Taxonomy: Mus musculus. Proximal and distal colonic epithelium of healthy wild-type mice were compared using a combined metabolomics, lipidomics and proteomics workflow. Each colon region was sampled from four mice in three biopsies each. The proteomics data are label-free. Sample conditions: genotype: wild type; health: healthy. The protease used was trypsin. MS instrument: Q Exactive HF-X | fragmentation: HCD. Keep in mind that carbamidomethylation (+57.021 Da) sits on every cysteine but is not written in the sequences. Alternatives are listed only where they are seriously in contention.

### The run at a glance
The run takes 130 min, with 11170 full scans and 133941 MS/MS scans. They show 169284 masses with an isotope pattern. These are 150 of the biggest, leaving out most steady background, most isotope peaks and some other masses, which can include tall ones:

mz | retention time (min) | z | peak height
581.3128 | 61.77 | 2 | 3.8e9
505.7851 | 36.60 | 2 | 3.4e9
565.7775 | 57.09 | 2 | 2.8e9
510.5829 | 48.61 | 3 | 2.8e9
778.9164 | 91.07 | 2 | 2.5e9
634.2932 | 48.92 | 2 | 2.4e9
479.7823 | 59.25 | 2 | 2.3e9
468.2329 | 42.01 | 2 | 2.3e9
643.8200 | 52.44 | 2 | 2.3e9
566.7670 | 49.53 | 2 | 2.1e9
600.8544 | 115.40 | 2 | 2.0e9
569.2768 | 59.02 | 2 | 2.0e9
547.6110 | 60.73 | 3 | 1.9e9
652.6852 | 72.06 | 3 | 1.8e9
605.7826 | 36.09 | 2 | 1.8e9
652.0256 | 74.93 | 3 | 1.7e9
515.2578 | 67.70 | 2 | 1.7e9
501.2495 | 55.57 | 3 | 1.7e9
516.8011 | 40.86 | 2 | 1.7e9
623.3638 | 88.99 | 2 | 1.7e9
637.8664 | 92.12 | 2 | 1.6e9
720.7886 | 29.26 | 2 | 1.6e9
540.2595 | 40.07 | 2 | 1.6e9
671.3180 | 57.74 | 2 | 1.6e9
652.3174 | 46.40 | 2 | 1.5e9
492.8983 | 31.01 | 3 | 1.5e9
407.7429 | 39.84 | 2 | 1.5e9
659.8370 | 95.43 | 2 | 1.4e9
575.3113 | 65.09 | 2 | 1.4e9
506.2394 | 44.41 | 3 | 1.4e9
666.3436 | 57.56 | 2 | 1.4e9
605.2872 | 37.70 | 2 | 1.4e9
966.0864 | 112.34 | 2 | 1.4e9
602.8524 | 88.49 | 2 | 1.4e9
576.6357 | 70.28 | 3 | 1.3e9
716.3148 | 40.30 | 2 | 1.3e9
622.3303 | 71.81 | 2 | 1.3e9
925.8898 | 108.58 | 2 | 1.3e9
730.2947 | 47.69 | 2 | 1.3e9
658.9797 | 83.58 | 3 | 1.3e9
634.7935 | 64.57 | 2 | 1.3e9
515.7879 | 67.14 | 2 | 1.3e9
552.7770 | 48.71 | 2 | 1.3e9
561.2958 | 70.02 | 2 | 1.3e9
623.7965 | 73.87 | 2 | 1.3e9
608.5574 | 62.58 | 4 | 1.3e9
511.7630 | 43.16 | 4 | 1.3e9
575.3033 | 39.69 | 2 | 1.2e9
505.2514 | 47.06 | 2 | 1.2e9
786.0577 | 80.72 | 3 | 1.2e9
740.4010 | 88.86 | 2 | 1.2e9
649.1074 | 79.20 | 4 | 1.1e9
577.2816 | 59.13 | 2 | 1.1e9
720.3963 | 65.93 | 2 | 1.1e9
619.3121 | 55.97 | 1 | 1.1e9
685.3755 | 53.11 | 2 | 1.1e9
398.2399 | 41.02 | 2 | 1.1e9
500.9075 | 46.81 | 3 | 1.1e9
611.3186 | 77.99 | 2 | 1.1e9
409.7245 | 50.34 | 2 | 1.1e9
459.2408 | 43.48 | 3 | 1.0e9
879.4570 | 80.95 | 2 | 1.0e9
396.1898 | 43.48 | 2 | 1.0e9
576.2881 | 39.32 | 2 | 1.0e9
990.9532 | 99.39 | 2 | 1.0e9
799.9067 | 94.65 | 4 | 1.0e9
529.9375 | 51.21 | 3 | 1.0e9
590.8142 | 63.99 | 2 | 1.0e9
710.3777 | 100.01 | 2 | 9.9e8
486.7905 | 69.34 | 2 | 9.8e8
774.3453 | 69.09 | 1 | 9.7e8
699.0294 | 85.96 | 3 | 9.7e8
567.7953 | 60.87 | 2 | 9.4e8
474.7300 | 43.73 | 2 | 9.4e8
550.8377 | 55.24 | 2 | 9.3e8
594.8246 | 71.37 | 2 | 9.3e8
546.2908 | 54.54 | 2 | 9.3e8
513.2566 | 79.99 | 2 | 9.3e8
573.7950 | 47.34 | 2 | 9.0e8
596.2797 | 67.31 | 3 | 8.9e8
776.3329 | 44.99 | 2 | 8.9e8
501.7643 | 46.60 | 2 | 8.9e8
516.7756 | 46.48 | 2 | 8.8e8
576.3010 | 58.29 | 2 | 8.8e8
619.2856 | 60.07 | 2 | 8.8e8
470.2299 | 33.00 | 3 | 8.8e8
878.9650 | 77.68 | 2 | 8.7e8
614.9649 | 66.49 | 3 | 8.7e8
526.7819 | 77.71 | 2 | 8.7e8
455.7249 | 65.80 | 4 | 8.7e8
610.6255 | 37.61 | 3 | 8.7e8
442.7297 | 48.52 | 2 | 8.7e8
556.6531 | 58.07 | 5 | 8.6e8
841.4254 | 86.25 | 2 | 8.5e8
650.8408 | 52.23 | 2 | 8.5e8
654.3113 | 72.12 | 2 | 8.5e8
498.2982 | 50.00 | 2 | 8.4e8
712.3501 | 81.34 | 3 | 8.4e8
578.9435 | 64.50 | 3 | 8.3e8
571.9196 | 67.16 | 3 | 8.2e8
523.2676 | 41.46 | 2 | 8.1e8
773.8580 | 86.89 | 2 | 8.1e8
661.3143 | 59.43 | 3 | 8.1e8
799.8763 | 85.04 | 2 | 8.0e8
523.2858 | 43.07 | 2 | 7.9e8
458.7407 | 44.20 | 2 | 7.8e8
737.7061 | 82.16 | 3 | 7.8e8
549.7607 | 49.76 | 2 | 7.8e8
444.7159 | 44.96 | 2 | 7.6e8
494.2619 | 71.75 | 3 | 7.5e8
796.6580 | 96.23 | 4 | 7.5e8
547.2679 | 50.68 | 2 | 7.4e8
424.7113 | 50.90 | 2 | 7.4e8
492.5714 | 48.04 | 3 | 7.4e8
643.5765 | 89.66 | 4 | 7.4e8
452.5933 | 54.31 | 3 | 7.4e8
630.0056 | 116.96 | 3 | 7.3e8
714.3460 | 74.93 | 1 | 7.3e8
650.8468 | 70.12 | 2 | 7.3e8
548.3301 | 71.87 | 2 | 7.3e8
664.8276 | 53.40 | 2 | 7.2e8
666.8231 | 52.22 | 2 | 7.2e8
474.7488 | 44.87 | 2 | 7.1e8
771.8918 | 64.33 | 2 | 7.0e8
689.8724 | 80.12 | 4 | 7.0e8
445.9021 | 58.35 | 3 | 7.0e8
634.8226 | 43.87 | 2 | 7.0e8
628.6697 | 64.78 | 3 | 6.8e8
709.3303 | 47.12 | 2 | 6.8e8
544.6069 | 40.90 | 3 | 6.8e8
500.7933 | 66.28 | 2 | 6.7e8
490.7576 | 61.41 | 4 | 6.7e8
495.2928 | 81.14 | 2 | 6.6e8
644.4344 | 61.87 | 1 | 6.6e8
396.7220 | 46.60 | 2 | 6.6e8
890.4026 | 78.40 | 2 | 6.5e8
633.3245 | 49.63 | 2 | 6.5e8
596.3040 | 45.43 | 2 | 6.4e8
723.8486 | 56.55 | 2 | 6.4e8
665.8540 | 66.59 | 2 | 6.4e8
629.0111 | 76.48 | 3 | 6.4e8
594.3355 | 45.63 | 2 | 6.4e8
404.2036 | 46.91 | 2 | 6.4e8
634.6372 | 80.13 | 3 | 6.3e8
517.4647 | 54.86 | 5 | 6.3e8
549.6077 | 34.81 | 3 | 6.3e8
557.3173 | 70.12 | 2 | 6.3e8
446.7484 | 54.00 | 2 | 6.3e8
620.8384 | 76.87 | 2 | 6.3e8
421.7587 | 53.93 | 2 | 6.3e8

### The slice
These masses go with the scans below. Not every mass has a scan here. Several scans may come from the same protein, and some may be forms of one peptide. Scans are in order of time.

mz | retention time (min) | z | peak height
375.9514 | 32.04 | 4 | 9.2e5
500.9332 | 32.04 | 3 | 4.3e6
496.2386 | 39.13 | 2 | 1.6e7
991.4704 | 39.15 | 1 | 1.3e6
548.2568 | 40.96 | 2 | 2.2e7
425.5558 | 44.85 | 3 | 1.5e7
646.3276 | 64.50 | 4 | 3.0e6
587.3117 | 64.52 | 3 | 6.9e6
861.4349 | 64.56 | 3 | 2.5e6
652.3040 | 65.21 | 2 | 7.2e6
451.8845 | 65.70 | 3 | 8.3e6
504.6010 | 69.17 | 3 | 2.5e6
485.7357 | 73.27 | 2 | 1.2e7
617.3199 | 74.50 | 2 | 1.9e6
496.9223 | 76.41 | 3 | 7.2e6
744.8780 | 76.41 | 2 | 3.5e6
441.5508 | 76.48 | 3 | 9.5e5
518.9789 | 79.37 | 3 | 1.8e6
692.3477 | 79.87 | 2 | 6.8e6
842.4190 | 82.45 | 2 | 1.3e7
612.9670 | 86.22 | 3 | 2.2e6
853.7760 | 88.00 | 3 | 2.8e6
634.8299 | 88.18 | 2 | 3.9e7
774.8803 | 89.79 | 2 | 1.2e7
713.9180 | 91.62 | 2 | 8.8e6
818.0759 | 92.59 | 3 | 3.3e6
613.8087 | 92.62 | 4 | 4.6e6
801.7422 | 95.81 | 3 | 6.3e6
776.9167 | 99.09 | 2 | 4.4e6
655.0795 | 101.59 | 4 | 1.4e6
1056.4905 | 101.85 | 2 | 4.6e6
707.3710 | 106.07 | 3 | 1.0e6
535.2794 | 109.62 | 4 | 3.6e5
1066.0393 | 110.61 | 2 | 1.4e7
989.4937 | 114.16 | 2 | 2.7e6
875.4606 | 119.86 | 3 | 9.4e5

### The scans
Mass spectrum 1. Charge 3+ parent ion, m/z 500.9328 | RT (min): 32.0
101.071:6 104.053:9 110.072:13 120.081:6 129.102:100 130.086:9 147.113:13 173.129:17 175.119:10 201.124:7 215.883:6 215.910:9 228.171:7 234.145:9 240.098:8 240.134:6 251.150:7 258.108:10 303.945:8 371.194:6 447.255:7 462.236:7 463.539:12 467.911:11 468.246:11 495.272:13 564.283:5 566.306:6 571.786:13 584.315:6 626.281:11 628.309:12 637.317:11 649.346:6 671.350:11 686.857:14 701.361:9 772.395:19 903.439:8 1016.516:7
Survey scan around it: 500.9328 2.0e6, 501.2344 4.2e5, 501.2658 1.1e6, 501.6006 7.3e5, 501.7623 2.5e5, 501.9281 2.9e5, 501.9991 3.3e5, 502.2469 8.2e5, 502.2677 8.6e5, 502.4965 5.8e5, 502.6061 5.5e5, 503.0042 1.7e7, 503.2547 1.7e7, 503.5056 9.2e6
Top hit: VKEQLMTSHNVSK (0.99)
Source protein: Secretagogin (Scgn, Q91WD9)
Labelled peaks: y1-18 129.102 | y7 772.395 | imm(H) 110.072 | y1 147.113 | y11-18^2 628.309 | y6 671.350 | b4-17 468.246 | y12^3 467.911 | y11^2 637.317 | y12^2 701.361 | imm(M) 104.053 | y1-17 130.086 | y2 234.145 | y8 903.439 | y9 1016.516 | b2 228.171 | y4 447.255 | y5 584.315 | imm(Q) 101.071 | internal-EQL 371.194 | y5-18 566.306 | y10-17^2 564.283

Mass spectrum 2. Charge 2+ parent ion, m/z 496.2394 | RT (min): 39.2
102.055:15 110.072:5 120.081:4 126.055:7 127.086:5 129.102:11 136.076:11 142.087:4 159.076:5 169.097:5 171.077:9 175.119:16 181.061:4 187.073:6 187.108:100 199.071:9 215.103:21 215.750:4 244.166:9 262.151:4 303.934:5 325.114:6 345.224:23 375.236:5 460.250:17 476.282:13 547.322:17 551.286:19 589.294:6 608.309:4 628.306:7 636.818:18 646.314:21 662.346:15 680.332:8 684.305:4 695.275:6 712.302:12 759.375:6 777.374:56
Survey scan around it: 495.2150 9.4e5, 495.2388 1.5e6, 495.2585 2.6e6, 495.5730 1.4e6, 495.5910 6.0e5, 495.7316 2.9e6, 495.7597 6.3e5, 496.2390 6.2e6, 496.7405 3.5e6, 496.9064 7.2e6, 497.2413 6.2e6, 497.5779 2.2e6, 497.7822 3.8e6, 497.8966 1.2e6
Top hit: DVDDATLSR (0.99)
Source protein: Peripherin (Prph, P15331)
Labelled peaks: a2 187.108 | y7 777.374 | b2 215.103 | y5 547.322 | y1 175.119 | y6 662.346 | y4 476.282 | internal-DA 187.073 | internal-DA-28 159.076 | y3 375.236 | y2 262.151
Likely interfering peptide: ESGNGRELGEDGLR (3+, m/z 496.91): y3 345.224 | y4 460.250 | y5 589.294 | y6 646.314

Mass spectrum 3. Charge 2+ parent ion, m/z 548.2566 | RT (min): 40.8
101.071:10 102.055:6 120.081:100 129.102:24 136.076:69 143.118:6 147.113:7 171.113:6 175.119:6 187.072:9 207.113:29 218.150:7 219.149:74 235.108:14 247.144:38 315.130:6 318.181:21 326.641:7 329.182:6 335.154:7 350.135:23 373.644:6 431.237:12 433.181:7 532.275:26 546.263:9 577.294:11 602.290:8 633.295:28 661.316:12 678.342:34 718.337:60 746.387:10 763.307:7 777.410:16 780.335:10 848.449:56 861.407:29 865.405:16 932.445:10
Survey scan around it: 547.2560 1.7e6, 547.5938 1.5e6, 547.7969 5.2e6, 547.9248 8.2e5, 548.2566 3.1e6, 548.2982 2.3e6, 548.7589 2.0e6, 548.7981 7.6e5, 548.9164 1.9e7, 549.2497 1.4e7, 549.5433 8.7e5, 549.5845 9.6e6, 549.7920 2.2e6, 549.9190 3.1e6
Top hit: YADLSDAANR (0.99)
Source protein: Peripherin (Prph, P15331)
Labelled peaks: imm(Y) 136.076 | a2 207.113 | y8 861.407 | y6 633.295 | b3 350.135 | b2 235.108 | y4 431.237 | y9 932.445 | y7 746.387 | y5 546.263 | y1 175.119
Likely interfering peptide: FVAVTSSNAAK (2+, m/z 547.80): y1 147.113 | y2 218.150 | b2 247.144 | b3 318.181 | y6 577.294 | y7 678.342 | y8 777.410 | y9 848.449

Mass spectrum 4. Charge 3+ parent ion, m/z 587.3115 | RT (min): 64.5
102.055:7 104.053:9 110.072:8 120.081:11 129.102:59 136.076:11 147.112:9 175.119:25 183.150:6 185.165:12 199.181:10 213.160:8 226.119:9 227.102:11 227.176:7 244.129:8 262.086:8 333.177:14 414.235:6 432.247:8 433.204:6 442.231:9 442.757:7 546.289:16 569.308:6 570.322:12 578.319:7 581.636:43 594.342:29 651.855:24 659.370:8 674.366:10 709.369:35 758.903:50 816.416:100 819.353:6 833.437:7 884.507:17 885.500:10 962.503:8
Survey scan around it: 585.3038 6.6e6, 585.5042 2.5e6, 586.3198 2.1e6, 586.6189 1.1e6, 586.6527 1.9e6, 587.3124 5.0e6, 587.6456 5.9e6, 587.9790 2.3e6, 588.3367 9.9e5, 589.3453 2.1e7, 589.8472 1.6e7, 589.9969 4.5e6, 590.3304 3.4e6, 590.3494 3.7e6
Top hit: KDVDDATLSRLELER (0.98)
Source protein: Peripherin (Prph, P15331)
Labelled peaks: y14^2 816.416 | y13^2 758.903 | parent-17^3 581.636 | y12^2 709.369 | y10^2 594.342 | y1 175.119 | y11^2 651.855 | y4 546.289 | b2-17 227.102 | b2-18 226.119 | y5 659.370 | b2 244.129 | imm(E) 102.055 | y7-18^2 442.757

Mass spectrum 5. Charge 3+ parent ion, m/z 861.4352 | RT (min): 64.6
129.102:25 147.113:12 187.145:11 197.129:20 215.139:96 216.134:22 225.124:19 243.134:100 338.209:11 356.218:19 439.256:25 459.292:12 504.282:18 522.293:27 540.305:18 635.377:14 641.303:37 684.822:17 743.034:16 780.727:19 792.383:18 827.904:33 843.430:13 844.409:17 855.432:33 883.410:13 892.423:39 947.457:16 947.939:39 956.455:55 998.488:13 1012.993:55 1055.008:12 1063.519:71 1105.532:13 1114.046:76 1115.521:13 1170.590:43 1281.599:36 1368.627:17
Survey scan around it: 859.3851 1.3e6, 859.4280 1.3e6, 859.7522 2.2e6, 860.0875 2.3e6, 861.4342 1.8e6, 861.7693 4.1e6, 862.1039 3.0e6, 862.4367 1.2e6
Top hit: ELLTTLQEASKSPGENCQHQLAK (0.99)
Source protein: Tetratricopeptide repeat protein 38 (Ttc38, A3KMP2)
Labelled peaks: b2 243.134 | a2 215.139 | y20^2 1114.046 | y19^2 1063.519 | y17^2 956.455 | y18^2 1012.993 | y21^2 1170.590 | y16^2 892.423 | y17-17^2 947.939 | y11^2 641.303 | y11 1281.599 | parent-18^3 855.432 | y15^2 827.904 | y1-18 129.102 | b4-18 439.256 | internal-SK 216.134 | y21^3 780.727 | b3 356.218 | b2-18 225.124 | y14^2 792.383 | b5-18 540.305 | y12^2 684.822 | y12 1368.627 | y20^3 743.034 | y17-18^2 947.457 | y8 998.488 | y16-18^2 883.410 | y20-17^2 1105.532 | y1 147.113 | y4 459.292 | y19-17^2 1055.008 | b3-18 338.209

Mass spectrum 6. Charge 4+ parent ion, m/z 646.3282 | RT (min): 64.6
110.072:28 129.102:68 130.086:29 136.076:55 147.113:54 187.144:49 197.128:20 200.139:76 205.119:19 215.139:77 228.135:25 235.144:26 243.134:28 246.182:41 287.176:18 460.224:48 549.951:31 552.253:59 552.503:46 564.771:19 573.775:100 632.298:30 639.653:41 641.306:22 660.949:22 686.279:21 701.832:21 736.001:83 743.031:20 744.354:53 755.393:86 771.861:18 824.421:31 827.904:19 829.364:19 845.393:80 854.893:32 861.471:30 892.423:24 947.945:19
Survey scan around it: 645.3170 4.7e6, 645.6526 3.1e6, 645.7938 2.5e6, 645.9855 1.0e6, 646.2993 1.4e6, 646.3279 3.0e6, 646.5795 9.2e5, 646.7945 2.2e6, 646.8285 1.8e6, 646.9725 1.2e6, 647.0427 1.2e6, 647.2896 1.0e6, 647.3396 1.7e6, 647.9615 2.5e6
The same neutral mass as scan 5, in a different charge state and at about the same time. Shared peaks include that scan's b2, y1, y11^2, y15^2, y16^2 and y20^3.
Top hit: ELLTTLQEASKSPGENCQHQLAK (0.90)
Source protein: Tetratricopeptide repeat protein 38 (Ttc38, A3KMP2)
Labelled peaks: a2 215.139 | y2-18 200.139 | y1-18 129.102 | y1 147.113 | y11-18^2 632.298 | y1-17 130.086 | b2 243.134 | imm(H) 110.072 | y16^2 892.423 | y11^2 641.306 | y20^3 743.031 | y17-17^2 947.945 | y15^2 827.904

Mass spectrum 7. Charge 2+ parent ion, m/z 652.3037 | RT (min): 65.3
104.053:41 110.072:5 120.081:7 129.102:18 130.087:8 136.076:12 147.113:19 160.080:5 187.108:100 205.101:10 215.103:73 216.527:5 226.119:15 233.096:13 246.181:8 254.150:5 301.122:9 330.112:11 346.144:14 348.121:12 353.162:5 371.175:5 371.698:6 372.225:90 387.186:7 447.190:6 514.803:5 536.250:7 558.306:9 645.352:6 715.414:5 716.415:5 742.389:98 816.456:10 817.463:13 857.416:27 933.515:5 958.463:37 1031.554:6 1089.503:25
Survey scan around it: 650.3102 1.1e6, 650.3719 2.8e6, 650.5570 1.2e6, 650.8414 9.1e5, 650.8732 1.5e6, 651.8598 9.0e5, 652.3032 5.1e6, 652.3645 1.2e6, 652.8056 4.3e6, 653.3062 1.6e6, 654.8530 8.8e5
Top hit: DVMTDPSWPQK (0.99)
Source protein: Collagen alpha-1(XV) chain (Col15a1, O35206)
Labelled peaks: a2 187.108 | y6 742.389 | y3 372.225 | b2 215.103 | imm(M) 104.053 | y8 958.463 | y7 857.416 | y9 1089.503 | y1 147.113 | y1-18 129.102 | internal-PQ 226.119 | b3 346.144 | internal-MT 233.096 | internal-MTD 348.121 | internal-MTD-18 330.112 | internal-MT-28 205.101 | y4 558.306 | y1-17 130.087 | y9-18^2 536.250 | y6^2 371.698 | b4 447.190 | internal-PSW-18 353.162 | internal-PSW 371.175

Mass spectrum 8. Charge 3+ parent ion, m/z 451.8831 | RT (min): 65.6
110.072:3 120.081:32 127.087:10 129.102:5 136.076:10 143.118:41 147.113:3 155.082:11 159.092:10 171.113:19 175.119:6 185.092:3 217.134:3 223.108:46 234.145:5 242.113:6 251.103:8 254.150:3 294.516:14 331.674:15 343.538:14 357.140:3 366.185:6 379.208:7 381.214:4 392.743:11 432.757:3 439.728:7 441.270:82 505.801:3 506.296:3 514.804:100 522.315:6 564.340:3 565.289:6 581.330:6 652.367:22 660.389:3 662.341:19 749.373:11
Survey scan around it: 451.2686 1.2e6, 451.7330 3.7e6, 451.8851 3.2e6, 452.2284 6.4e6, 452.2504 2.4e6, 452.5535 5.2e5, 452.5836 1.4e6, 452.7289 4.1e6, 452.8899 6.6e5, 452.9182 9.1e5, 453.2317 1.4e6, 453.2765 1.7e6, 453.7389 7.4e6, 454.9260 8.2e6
Top hit: ASWMPGSDPLHR (0.65)
Source protein: Beta-1,3-galactosyl-O-glycosyl-glycoprotein beta-1,6-N-acetylglucosaminyltransferase 3 (Gcnt3, Q5JCT0), if the peptide is right
Labelled peaks: imm(W) 159.092 | y8^2 439.728 | y4 522.315 | y1 175.119 | imm(H) 110.072

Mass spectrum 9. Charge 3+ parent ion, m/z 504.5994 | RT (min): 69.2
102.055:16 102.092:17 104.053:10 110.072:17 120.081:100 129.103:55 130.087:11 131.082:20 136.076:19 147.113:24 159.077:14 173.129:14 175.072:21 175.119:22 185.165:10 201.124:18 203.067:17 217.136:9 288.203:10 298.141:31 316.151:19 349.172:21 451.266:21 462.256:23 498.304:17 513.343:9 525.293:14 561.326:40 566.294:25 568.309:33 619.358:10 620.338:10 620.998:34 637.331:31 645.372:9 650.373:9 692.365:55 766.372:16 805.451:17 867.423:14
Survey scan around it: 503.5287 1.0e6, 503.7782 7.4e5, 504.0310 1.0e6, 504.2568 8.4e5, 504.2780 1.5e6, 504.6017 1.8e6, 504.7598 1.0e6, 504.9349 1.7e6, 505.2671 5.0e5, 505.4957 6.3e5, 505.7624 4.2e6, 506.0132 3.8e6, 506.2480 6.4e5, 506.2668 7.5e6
Top hit: KQQLFTEADYLR (0.99)
Source protein: Beta-1,3-galactosyl-O-glycosyl-glycoprotein beta-1,6-N-acetylglucosaminyltransferase 3 (Gcnt3, Q5JCT0)
Labelled peaks: imm(F) 120.081 | y5 637.331 | y4 566.294 | y1 175.119 | y3 451.266 | imm(Y) 136.076 | b4 498.304 | imm(E) 102.055 | y6 766.372 | y7 867.423 | y2 288.203 | b5 645.372

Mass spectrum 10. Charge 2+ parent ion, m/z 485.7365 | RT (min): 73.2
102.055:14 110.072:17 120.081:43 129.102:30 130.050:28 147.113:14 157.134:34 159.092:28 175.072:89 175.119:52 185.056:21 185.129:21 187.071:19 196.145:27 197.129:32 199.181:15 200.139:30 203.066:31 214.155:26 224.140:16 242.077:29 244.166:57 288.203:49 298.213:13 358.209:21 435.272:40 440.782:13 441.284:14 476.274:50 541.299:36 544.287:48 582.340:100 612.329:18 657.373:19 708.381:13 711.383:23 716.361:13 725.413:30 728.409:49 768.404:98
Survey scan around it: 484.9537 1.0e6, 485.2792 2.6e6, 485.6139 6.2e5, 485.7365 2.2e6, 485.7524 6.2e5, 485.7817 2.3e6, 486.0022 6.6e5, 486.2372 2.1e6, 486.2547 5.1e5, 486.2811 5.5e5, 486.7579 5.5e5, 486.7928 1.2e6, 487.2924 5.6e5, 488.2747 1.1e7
Top hit: DSGEFFIR (0.99)
Source protein: Collagen alpha-1(XV) chain (Col15a1, O35206)
Labelled peaks: y4 582.340 | y6 768.404 | a2 175.072 | y1 175.119 | y2 288.203 | imm(F) 120.081 | y3 435.272 | b2 203.066 | b3-18 242.077 | y5 711.383 | b2-18 185.056 | internal-GE 187.071 | imm(E) 102.055
Likely interfering peptide: QLALWNPK (2+, m/z 485.28): y1 147.113 | y2 244.166 | y3 358.209 | y4 544.287 | y5 657.373 | y6 728.409

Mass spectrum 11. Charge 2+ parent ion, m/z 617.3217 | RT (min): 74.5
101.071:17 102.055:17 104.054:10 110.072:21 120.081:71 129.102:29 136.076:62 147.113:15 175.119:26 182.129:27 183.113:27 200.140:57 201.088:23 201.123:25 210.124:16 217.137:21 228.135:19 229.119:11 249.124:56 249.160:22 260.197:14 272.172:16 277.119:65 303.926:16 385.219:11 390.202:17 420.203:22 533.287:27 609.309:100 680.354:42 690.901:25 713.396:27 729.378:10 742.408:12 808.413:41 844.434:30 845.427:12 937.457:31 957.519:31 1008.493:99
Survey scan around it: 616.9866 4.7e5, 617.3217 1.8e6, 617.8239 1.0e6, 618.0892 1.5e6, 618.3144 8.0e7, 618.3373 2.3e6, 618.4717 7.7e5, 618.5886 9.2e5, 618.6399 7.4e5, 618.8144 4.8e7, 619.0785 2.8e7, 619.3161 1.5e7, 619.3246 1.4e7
Top hit: FELMTNLHTK (0.99)
Source protein: Proteasome activator complex subunit 1 (Psme1, P97371)
Labelled peaks: imm(F) 120.081 | b2 277.119 | a2 249.124 | y8 957.519 | y7 844.434 | y1-18 129.102 | y6 713.396 | imm(H) 110.072 | imm(E) 102.055 | b3 390.202 | y1 147.113 | y3 385.219 | imm(M) 104.054

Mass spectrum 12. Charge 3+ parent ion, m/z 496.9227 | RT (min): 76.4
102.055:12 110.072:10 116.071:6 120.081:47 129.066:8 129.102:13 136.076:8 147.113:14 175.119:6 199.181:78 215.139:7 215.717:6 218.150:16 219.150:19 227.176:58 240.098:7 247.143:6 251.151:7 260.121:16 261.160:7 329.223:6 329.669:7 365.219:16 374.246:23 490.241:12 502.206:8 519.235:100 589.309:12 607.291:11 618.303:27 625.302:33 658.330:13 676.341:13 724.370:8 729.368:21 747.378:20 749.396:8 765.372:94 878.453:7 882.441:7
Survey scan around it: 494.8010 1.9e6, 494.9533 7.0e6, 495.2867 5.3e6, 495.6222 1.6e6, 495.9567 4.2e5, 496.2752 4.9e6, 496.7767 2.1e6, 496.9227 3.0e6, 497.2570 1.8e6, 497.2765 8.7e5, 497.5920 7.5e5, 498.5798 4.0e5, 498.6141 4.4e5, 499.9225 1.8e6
Top hit: EQLHVSAVEMFAK (0.99)
Source protein: Tetratricopeptide repeat protein 38 (Ttc38, A3KMP2)
Labelled peaks: imm(F) 120.081 | y5 625.302 | b7-18 747.378 | y2 218.150 | y3 365.219 | y1 147.113 | y1-18 129.102 | b6-18 676.341 | a1 102.055 | b4-18 490.241 | b5-18 589.309 | y5-18 607.291 | imm(H) 110.072 | y6 724.370 | b2-18 240.098 | y8 882.441
Likely interfering peptide: LLFVPCSR (2+, m/z 496.27): y1 175.119 | b2 227.176 | b3 374.246 | y4 519.235 | y5 618.303 | y6 765.372 | y7 878.453

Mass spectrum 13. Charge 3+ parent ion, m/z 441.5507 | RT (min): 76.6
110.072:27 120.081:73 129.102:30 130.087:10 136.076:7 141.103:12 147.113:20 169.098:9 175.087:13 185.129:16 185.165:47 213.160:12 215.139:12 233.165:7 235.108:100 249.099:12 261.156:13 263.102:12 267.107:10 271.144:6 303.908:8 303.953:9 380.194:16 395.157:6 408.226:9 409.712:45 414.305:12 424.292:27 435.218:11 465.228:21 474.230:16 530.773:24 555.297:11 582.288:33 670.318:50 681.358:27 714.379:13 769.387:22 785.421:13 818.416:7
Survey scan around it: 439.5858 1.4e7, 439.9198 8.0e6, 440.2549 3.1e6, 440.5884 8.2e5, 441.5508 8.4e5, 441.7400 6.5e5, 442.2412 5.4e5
Top hit: DFIEHVFSNSK (0.99)
Source protein: Beta-1,3-galactosyl-O-glycosyl-glycoprotein beta-1,6-N-acetylglucosaminyltransferase 3 (Gcnt3, Q5JCT0)
Labelled peaks: a2 235.108 | imm(F) 120.081 | y7^2 409.712 | y5 582.288 | y1-18 129.102 | imm(H) 110.072 | y6 681.358 | y9^2 530.773 | y8-18^2 465.228 | y1 147.113 | y8^2 474.230 | internal-IEH 380.194 | internal-EH-18 249.099 | b2 263.102 | y4 435.218 | y1-17 130.087 | internal-EH 267.107 | y7 818.416

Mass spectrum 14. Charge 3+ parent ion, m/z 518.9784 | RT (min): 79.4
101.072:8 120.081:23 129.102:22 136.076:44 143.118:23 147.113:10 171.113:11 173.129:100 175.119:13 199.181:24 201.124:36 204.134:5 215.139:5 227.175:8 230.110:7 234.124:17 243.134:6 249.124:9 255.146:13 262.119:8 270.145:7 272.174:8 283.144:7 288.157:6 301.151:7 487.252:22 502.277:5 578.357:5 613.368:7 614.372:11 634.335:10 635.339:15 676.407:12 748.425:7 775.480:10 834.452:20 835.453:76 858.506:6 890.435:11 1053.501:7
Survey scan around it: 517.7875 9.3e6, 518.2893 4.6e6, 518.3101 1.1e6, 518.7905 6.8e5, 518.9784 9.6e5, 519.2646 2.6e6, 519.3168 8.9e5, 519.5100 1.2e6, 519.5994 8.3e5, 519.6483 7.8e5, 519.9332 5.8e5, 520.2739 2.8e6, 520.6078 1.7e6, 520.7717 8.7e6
Top hit: AVTQALLNNLEIKK (0.90)
Source protein: Beta-1,3-galactosyl-O-glycosyl-glycoprotein beta-1,6-N-acetylglucosaminyltransferase 3 (Gcnt3, Q5JCT0)
Labelled peaks: a2 143.118 | y1-18 129.102 | b2 171.113 | y1 147.113 | imm(Q) 101.072 | y7 858.506 | y10^2 578.357

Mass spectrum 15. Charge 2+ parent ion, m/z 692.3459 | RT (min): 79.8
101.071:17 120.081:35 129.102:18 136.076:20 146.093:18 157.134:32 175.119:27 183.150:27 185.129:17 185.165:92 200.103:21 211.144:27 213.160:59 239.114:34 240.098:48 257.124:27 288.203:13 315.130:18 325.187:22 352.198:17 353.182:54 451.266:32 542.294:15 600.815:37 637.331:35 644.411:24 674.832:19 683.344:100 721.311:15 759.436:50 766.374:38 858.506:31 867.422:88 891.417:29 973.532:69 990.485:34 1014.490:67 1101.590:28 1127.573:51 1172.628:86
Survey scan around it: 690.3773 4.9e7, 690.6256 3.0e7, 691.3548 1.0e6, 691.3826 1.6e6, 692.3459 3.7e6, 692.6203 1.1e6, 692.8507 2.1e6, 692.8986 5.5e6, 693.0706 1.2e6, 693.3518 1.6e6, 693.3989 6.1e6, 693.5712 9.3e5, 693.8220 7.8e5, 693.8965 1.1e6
Compared with scan 9, the neutral mass is about 128.10 Da lighter. Shared peaks include that scan's y1, y2, y3, y5, y6 and y7.
Top hit: QQLFTEADYLR (0.90)
Source protein: Beta-1,3-galactosyl-O-glycosyl-glycoprotein beta-1,6-N-acetylglucosaminyltransferase 3 (Gcnt3, Q5JCT0)
Labelled peaks: parent-18^2 683.344 | y7 867.422 | y8 1014.490 | b3-17 353.182 | y9 1127.573 | b2-17 240.098 | y6 766.374 | y5 637.331 | imm(F) 120.081 | b2-18 239.114 | y3 451.266 | b2 257.124 | y1 175.119 | imm(Y) 136.076 | b3-18 352.198 | a1 101.071 | y2 288.203
Likely interfering peptide: VIAQDVDTAALLR (2+, m/z 692.90): b2 213.160 | y6 644.411 | y7 759.436 | y8 858.506 | y9 973.532 | y10 1101.590 | y11 1172.628

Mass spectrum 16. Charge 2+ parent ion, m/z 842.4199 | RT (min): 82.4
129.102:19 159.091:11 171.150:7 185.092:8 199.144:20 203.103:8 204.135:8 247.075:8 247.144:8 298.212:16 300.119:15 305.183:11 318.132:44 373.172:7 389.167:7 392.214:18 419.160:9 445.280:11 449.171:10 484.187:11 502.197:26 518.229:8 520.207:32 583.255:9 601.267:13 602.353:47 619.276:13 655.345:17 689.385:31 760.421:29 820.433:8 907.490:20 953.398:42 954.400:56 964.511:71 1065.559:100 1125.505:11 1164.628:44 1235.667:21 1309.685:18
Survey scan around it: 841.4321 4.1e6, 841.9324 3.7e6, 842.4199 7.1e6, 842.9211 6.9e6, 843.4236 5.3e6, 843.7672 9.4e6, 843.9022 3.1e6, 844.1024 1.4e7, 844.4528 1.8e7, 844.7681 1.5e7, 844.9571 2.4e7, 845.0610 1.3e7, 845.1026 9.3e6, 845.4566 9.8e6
Top hit: TTDMAVTGFASPLSTGK (0.99)
Source protein: Collagen alpha-1(XV) chain (Col15a1, O35206)
Labelled peaks: y11 1065.559 | y10 964.511 | y6 602.353 | b3 318.132 | y12 1164.628 | b5 520.207 | y7 689.385 | y8 760.421 | b5-18 502.197 | y13 1235.667 | y9 907.490 | y1-18 129.102 | y4 392.214 | b3-18 300.119 | b6-18 601.267 | b6 619.276 | y3 305.183 | b4 449.171 | internal-TDMA 419.160 | b2-18 185.092 | b2 203.103 | internal-DM 247.075 | y2 204.135

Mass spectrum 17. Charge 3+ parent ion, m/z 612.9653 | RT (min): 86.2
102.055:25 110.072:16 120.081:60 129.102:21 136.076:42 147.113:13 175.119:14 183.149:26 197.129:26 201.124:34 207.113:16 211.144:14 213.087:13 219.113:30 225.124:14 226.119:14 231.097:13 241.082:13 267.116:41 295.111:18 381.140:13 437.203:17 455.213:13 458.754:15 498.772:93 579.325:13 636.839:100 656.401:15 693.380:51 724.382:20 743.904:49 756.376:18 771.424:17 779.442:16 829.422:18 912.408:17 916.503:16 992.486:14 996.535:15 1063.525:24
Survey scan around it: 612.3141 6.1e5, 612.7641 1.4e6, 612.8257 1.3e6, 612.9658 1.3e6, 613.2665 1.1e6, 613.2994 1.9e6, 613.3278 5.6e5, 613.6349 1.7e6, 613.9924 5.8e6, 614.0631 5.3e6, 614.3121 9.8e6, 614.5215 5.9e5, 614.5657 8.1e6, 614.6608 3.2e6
Top hit: EEASFPIAYSMVVHEK (0.90)
Source protein: Beta-1,3-galactosyl-O-glycosyl-glycoprotein beta-1,6-N-acetylglucosaminyltransferase 3 (Gcnt3, Q5JCT0)
Labelled peaks: imm(F) 120.081 | imm(Y) 136.076 | a1 102.055 | y9 1063.525 | y1-18 129.102 | y6-18 724.382 | y7 829.422 | y3^2 207.113 | imm(H) 110.072 | y8 992.486 | a2 231.097 | y1 147.113 | b2-18 241.082

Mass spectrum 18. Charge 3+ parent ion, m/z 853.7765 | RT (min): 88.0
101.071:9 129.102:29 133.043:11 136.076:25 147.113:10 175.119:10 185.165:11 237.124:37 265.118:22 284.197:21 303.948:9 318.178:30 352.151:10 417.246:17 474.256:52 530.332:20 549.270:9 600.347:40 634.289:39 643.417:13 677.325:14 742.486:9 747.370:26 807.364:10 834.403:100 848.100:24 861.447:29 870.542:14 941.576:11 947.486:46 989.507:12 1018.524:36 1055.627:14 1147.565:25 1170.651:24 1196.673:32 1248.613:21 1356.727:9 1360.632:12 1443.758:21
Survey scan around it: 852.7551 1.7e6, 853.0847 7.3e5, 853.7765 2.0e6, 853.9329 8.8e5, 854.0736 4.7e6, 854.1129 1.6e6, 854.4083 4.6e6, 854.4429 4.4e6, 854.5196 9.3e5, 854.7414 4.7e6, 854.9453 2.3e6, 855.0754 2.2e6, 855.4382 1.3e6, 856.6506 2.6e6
Top hit: RQIQSLMCEVDGLRGTNEALLR (0.60)
Source protein: a variant or close relative of Peripherin (Prph, P15331), if the peptide is right
Labelled peaks: y11^2 600.347 | parent-17^3 848.100 | b11 1360.632 | imm(C(cam)) 133.043 | y1 175.119 | imm(Q) 101.071
Likely interfering peptide: AGKYEQAIQCYTEAISLCPTEK (3+, m/z 854.07): y1 147.113 | y4 474.256 | b5 549.270 | y5 634.289 | b6 677.325 | y6 747.370 | y7 834.403 | b8 861.447 | y8 947.486 | b9 989.507 | y9 1018.524 | y10 1147.565 | y11 1248.613

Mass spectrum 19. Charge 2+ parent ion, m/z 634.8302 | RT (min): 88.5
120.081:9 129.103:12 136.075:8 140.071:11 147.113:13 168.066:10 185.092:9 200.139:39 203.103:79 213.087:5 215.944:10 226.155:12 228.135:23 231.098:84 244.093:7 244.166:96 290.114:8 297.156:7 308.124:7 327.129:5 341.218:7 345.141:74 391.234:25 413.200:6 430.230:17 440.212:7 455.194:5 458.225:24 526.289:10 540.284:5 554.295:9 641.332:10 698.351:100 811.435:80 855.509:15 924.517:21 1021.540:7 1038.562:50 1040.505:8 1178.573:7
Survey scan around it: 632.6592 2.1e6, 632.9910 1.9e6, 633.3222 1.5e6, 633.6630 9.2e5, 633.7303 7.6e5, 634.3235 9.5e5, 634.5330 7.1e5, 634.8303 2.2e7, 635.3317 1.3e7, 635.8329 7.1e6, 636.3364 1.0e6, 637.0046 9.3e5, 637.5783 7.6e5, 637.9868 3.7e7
Top hit: TENLLGSYFPK (0.99)
Source protein: Proteasome activator complex subunit 1 (Psme1, P97371)
Labelled peaks: y6 698.351 | y2 244.166 | b2 231.098 | y7 811.435 | a2 203.103 | b3 345.141 | y9 1038.562 | internal-NL-28 200.139 | y3 391.234 | b4 458.225 | internal-NL 228.135 | y8 924.517 | a4 430.230 | y1 147.113 | y2-18 226.155 | y1-18 129.103 | y5 641.332 | y4 554.295 | imm(F) 120.081 | internal-GSY-18 290.114 | imm(Y) 136.075 | b4-18 440.212 | y9-17 1021.540 | internal-NLL 341.218 | internal-GSY 308.124 | internal-EN 244.093 | internal-GSYF 455.194 | b3-18 327.129 | b2-18 213.087

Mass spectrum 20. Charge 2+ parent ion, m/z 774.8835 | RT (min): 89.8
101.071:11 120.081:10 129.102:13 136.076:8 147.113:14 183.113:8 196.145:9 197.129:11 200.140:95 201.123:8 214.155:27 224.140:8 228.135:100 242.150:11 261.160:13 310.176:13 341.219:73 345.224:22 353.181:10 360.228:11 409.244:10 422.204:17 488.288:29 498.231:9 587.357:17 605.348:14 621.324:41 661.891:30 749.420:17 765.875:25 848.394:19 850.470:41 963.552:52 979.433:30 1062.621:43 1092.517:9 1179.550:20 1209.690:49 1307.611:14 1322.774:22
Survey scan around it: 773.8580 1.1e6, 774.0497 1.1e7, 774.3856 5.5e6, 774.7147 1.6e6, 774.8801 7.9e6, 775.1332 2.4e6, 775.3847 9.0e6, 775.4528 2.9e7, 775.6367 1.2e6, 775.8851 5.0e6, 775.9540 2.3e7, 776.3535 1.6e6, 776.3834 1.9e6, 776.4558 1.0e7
Top hit: QIQSLMCEVDGLR (0.99)
Source protein: a variant or close relative of Peripherin (Prph, P15331)
Labelled peaks: y8 979.433 | a2 214.155 | parent-18^2 765.875 | y3 345.224 | y10 1179.550 | y7 848.394 | y11 1307.611 | b2 242.150 | a1 101.071 | b3-17 353.181 | y9 1092.517 | b2-18 224.140

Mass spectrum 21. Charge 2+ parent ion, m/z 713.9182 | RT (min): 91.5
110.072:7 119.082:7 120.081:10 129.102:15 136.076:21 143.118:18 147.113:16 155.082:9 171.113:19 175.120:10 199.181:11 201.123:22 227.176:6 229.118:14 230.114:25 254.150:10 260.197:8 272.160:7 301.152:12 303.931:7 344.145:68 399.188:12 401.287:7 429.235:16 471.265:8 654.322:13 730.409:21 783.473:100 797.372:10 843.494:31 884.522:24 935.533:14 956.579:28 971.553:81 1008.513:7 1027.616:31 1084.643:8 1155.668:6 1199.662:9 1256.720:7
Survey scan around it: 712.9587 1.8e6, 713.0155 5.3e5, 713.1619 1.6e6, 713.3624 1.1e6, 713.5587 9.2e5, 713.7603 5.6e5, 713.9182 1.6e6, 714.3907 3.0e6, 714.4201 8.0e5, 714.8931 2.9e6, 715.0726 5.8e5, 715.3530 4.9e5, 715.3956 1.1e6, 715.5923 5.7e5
Against scan 14, the neutral mass is about 128.09 Da lighter. Recurring here: scan 14's b2 and y1. Moved by the same mass: scan 14's y7 to 730.409 (y6 here).
Top hit: AVTQALLNNLEIK (0.99)
Source protein: Beta-1,3-galactosyl-O-glycosyl-glycoprotein beta-1,6-N-acetylglucosaminyltransferase 3 (Gcnt3, Q5JCT0)
Labelled peaks: y9 1027.616 | y7 843.494 | y8 956.579 | y6 730.409 | b2 171.113 | a2 143.118 | y1 147.113 | y1-18 129.102 | internal-TQA 301.152 | b3-18 254.150 | y2 260.197 | b3 272.160 | y11 1256.720 | y10 1155.668

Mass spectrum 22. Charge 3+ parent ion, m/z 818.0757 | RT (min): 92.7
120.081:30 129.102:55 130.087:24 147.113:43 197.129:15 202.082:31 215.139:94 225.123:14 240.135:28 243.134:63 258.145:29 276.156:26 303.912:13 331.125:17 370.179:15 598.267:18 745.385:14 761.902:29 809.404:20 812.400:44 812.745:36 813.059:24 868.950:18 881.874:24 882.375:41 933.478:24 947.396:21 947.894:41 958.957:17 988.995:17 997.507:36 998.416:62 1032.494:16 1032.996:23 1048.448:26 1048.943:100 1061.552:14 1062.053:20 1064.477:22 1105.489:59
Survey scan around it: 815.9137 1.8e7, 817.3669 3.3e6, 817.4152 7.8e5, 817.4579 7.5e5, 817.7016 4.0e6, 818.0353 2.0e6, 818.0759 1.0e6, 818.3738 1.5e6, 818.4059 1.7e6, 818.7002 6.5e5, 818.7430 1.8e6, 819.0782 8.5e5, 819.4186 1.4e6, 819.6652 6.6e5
Top hit: SNEKQELQELNDRFANFIEK (0.99)
Source protein: Peripherin (Prph, P15331)
Labelled peaks: y1-18 129.102 | y13^2 812.400 | y1 147.113 | y16^2 997.507 | b2 202.082 | imm(F) 120.081 | y2-18 258.145 | y2 276.156 | y15^2 933.478 | y1-17 130.087 | b17^2+i 1032.996 | y17^2+i 1062.053 | y14^2 868.950 | b16^2 958.957 | y16-17^2 988.995 | b3 331.125 | b17^2 1032.494 | y17^2 1061.552

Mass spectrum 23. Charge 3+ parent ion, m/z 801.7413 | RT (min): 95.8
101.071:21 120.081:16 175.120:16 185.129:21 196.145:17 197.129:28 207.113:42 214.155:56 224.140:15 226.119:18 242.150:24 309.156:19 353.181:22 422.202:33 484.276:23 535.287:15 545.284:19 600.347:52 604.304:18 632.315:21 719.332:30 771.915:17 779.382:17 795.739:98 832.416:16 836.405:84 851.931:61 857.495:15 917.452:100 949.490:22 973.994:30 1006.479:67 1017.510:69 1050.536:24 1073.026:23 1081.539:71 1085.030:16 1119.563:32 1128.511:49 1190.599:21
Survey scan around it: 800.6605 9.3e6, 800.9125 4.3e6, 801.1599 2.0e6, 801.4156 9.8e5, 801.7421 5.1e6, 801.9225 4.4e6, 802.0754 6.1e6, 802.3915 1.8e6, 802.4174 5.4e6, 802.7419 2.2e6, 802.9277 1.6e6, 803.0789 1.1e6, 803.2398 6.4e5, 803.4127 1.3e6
Top hit: QIQSLMCEVDGLRGTNEALLR (0.90)
Source protein: a variant or close relative of Peripherin (Prph, P15331)
Labelled peaks: y16^2 917.452 | parent-18^3 795.739 | y19^2 1081.539 | y18^2 1017.510 | y15^2 851.931 | a2 214.155 | y11^2 600.347 | y17^2 973.994 | b2 242.150 | y19-17^2 1073.026 | b3-17 353.181 | a1 101.071 | y14^2 771.915 | y1 175.120 | b2-18 224.140
Likely interfering peptide: LAVEALSSLDGDLSGR (2+, m/z 801.92): b2 185.129 | b5 484.276 | y6 604.304 | y7 719.332 | y8 832.416 | y10 1006.479 | y11 1119.563 | y12 1190.599

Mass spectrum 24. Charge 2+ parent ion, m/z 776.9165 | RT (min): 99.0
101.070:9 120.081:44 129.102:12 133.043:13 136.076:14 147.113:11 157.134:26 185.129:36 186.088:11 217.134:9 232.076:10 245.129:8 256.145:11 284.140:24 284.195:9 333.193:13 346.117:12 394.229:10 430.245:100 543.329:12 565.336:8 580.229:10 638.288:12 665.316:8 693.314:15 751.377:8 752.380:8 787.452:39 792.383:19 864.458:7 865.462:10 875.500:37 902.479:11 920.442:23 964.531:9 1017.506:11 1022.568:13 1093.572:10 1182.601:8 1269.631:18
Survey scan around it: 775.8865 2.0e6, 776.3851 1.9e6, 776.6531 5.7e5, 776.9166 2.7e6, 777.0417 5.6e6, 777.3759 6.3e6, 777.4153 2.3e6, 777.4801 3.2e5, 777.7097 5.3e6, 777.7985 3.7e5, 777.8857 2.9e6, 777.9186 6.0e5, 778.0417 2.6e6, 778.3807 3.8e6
Top hit: AIVSCFPNVFIASK (0.99)
Source protein: Beta-1,3-galactosyl-O-glycosyl-glycoprotein beta-1,6-N-acetylglucosaminyltransferase 3 (Gcnt3, Q5JCT0)
Labelled peaks: imm(F) 120.081 | y8 875.500 | b2 185.129 | a2 157.134 | y11 1269.631 | y9 1022.568 | imm(C(cam)) 133.043 | y1-18 129.102 | y1 147.113 | b3 284.195 | y5 565.336 | y10 1182.601
Likely interfering peptide: ANCPHIVQFGSTDDPFLPWK (3+, m/z 777.04): b2 186.088 | y2 333.193 | b3 346.117 | y3 430.245 | y4 543.329 | b5 580.229 | b6 693.314 | y6 787.452 | b7 792.383 | y7 902.479 | b8 920.442 | y8 1017.506

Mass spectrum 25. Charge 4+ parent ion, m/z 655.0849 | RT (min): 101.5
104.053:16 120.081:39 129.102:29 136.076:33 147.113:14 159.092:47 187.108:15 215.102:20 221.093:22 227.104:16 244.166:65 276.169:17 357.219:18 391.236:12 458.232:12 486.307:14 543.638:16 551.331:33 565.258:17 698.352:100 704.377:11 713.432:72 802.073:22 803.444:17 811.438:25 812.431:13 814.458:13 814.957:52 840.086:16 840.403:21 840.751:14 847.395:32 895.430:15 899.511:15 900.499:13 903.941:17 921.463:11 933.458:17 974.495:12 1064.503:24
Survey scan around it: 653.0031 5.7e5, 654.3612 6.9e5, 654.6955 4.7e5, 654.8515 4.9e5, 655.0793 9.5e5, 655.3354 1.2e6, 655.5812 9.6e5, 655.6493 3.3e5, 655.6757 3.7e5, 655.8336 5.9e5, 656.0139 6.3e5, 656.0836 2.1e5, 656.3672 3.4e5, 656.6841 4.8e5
Compared with scan 19, the neutral mass is about 1348.66 Da heavier. Shared peaks include that scan's y1, y2, y3, y6 and y7.
Top hit: VDVFREDLCSKTENLLGSYFPK (0.90)
Source protein: Proteasome activator complex subunit 1 (Psme1, P97371)
Labelled peaks: y6 698.352 | y2 244.166 | imm(F) 120.081 | imm(Y) 136.076 | b14^2 847.395 | y1-18 129.102 | y7 811.438 | b2 215.102 | b15^2 903.941 | y21^3 840.086 | b15-17^2 895.430 | a2 187.108 | y1 147.113 | b8 974.495 | y3 391.236

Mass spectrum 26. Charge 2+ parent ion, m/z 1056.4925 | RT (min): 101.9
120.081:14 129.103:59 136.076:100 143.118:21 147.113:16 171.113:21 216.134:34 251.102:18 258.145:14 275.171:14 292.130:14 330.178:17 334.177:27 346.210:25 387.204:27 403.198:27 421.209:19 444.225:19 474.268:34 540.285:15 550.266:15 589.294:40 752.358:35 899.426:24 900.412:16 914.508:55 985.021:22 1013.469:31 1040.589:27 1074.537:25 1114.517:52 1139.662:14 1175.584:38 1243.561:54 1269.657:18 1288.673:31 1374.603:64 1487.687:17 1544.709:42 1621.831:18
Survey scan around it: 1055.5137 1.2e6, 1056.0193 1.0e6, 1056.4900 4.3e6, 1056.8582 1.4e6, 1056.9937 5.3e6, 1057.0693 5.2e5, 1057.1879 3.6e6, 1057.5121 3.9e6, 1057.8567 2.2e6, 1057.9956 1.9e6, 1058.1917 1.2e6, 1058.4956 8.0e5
Top hit: GIYSFGLMETNFYDQAQK (0.99)
Source protein: Tetratricopeptide repeat protein 38 (Ttc38, A3KMP2)
Labelled peaks: imm(Y) 136.076 | y11 1374.603 | y1-18 129.103 | y10 1243.561 | y9 1114.517 | y13 1544.709 | y5 589.294 | y6 752.358 | y4 474.268 | y8 1013.469 | b3 334.177 | b4-18 403.198 | y3 346.210 | y7 899.426 | b2 171.113 | a2 143.118 | b4 421.209 | internal-YS 251.102 | y12 1487.687 | y1 147.113 | b5-18 550.266 | imm(F) 120.081 | y2-17 258.145 | internal-SFG 292.130 | y2 275.171
Likely interfering peptide: SKNYEFMWNPHLGYILTCPSNLGTGLR (3+, m/z 1056.85): b2 216.134 | b3 330.178 | y9 914.508 | y10 1074.537 | y11 1175.584 | y12 1288.673 | y15 1621.831

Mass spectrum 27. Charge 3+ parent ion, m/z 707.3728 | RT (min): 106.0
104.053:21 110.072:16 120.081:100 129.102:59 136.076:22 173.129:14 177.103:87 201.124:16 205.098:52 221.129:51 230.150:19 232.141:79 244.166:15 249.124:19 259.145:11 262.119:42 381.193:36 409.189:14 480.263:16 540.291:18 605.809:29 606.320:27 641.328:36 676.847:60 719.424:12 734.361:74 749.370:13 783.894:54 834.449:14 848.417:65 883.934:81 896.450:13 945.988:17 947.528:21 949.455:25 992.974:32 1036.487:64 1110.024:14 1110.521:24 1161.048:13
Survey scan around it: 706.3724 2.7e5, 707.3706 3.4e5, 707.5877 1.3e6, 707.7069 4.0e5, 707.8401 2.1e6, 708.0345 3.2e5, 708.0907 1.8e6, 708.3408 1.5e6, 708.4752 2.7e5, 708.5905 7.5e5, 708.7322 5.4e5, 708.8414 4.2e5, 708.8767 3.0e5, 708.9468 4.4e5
Top hit: TKVADYMNHLIDIGVAGFR (0.90)
Source protein: Pancreatic alpha-amylase 2a5 (Amy2a5, P00688) (or a close relative)
Labelled peaks: imm(F) 120.081 | imm(Y) 136.076 | y9 947.528 | imm(M) 104.053 | b2 230.150 | y17^2 945.988 | imm(H) 110.072 | y8 834.449 | b13-17^2 749.370 | y16^2 896.450 | y7 719.424

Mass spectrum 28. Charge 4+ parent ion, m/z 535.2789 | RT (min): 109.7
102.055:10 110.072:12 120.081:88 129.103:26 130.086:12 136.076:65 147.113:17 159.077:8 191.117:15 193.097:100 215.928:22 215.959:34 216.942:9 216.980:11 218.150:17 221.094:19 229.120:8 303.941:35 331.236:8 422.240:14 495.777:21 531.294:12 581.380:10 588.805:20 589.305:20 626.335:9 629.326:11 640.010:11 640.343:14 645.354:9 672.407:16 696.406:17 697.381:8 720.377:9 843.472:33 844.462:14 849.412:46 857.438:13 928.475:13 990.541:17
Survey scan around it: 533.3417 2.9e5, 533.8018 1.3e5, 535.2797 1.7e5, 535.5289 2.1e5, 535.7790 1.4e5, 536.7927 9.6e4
Top hit: GYIRETELDAFFDHLLAK (0.99)
Source protein: Secretagogin (Scgn, Q91WD9)
Labelled peaks: a2 193.097 | imm(F) 120.081 | imm(Y) 136.076 | b7 849.412 | y7 843.472 | y1-18 129.103 | y8^2 495.777 | y10^2+i 589.305 | y10^2 588.805 | b2 221.094 | y1 147.113 | y2 218.150 | y6 696.406 | y8 990.541 | y16^3+i 640.343 | y7^2 422.240 | y1-17 130.086 | y9^2 531.294 | imm(H) 110.072 | y16^3 640.010 | y5 581.380 | imm(E) 102.055 | b6 720.377 | y11^2 645.354 | internal-LD 229.120 | y3 331.236

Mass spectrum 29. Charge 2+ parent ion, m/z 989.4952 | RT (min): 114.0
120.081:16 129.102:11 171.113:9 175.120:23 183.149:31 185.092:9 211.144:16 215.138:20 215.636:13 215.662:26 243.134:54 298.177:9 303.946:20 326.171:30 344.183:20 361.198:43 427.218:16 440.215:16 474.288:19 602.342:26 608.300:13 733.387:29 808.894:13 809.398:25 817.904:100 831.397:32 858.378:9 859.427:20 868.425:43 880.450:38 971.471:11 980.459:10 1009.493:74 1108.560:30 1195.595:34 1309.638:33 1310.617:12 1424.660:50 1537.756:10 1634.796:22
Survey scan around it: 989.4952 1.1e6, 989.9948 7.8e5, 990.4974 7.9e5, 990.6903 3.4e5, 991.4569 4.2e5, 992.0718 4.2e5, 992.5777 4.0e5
Top hit: LETPLDNSVEFMQIWR (0.99)
Source protein: Secretagogin (Scgn, Q91WD9)
Labelled peaks: y13^2 817.904 | y7 1009.493 | b2 243.134 | y11 1424.660 | y14^2 868.425 | y2 361.198 | y6 880.450 | y9 1195.595 | y10 1309.638 | internal-PL-28 183.149 | y8 1108.560 | b3-18 326.171 | y5 733.387 | y4 602.342 | y13-17^2 809.398 | y1 175.120 | y13 1634.796 | y14-18^2 859.427 | b3 344.183 | a2 215.138 | y3 474.288 | imm(F) 120.081 | internal-PLDN 440.215 | internal-PL 211.144 | internal-TPLD 427.218 | y13-18^2 808.894 | y12 1537.756

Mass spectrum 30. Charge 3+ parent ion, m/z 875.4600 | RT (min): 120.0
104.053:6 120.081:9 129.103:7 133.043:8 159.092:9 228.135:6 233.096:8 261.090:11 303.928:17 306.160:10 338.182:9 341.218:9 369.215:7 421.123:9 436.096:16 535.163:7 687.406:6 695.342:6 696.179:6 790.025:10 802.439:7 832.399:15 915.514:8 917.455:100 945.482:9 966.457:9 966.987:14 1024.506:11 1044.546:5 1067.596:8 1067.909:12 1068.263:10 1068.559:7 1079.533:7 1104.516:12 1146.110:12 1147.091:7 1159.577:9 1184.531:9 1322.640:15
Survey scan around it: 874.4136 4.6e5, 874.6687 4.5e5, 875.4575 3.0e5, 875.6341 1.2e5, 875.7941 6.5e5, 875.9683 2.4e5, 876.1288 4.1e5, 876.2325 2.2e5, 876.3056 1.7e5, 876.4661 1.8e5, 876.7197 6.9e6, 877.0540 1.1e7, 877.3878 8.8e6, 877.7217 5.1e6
Top hit: WFSQGSRPFIFQEVIDLGGEAIK (0.60)
Source protein: Pancreatic alpha-amylase 2a5 (Amy2a5, P00688), if the peptide is right
Labelled peaks: y21^2 1146.110 | a2 306.160 | imm(W) 159.092 | imm(F) 120.081 | y9 915.514 | y8 802.439 | y1-18 129.103 | y7 687.406

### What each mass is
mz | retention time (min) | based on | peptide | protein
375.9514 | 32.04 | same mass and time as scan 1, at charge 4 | VKEQLMTSHNVSK | Scgn
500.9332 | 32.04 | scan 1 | VKEQLMTSHNVSK | Scgn
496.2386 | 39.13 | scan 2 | DVDDATLSR | Prph
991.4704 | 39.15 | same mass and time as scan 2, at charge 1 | DVDDATLSR | Prph
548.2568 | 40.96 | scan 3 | YADLSDAANR | Prph
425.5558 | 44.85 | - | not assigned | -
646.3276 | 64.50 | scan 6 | ELLTTLQEASKSPGENCQHQLAK | Ttc38
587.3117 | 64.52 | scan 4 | KDVDDATLSRLELER | Prph
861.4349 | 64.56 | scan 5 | ELLTTLQEASKSPGENCQHQLAK | Ttc38
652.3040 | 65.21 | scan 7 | DVMTDPSWPQK | Col15a1
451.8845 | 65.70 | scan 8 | ASWMPGSDPLHR (uncertain) | Gcnt3, if the peptide is right
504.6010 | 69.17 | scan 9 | KQQLFTEADYLR | Gcnt3
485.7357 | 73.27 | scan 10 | DSGEFFIR | Col15a1
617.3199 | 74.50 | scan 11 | FELMTNLHTK | Psme1
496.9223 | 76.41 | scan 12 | EQLHVSAVEMFAK | Ttc38
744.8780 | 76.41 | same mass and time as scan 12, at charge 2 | EQLHVSAVEMFAK | Ttc38
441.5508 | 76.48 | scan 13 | DFIEHVFSNSK | Gcnt3
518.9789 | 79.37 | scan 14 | AVTQALLNNLEIKK | Gcnt3
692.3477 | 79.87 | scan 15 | QQLFTEADYLR | Gcnt3
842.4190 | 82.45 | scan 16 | TTDMAVTGFASPLSTGK | Col15a1
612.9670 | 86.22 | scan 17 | EEASFPIAYSMVVHEK | Gcnt3
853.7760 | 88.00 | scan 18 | RQIQSLMCEVDGLRGTNEALLR (uncertain) | a variant or close relative of Prph, if the peptide is right
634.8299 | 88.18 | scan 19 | TENLLGSYFPK | Psme1
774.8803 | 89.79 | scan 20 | QIQSLMCEVDGLR | a variant or close relative of Prph
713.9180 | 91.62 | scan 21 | AVTQALLNNLEIK | Gcnt3
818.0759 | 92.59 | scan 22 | SNEKQELQELNDRFANFIEK | Prph
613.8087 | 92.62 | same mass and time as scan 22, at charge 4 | SNEKQELQELNDRFANFIEK | Prph
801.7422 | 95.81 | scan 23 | QIQSLMCEVDGLRGTNEALLR | a variant or close relative of Prph
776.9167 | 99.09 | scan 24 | AIVSCFPNVFIASK | Gcnt3
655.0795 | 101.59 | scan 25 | VDVFREDLCSKTENLLGSYFPK | Psme1
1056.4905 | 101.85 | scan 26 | GIYSFGLMETNFYDQAQK | Ttc38
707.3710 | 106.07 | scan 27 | TKVADYMNHLIDIGVAGFR | Amy2a5 (or a close relative)
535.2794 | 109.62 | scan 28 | GYIRETELDAFFDHLLAK | Scgn
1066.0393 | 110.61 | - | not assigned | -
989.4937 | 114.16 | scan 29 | LETPLDNSVEFMQIWR | Scgn
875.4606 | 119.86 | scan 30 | WFSQGSRPFIFQEVIDLGGEAIK (uncertain) | Amy2a5, if the peptide is right

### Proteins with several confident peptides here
- Scans 1, 28 and 29: 3 peptides of Secretagogin (Scgn, Q91WD9). These scans cover residues 30-47, 62-74 and 100-115 of its 276 residues.
- Scans 2, 3, 4, 20, 22 and 23: 6 peptides of Peripherin (Prph, P15331) or of its close relatives. Scan 18 may belong here too.
- Scans 5, 6, 12 and 26: 3 peptides of Tetratricopeptide repeat protein 38 (Ttc38, A3KMP2). These scans cover residues 105-117, 180-197 and 347-369 of its 465 residues.
- Scans 7, 10 and 16: 3 peptides of Collagen alpha-1(XV) chain (Col15a1, O35206). These scans cover residues 1140-1147, 1290-1300 and 1323-1339 of its 1367 residues.
- Scans 9, 13, 14, 15, 17, 21 and 24: 7 peptides of Beta-1,3-galactosyl-O-glycosyl-glycoprotein beta-1,6-N-acetylglucosaminyltransferase 3 (Gcnt3, Q5JCT0). These scans cover residues 80-105, 127-142, 178-191 and 303-313 of its 437 residues. Scan 8 may belong here too.
- Scans 11, 19 and 25: 3 peptides of Proteasome activator complex subunit 1 (Psme1, P97371). These scans cover residues 14-35 and 157-166 of its 249 residues.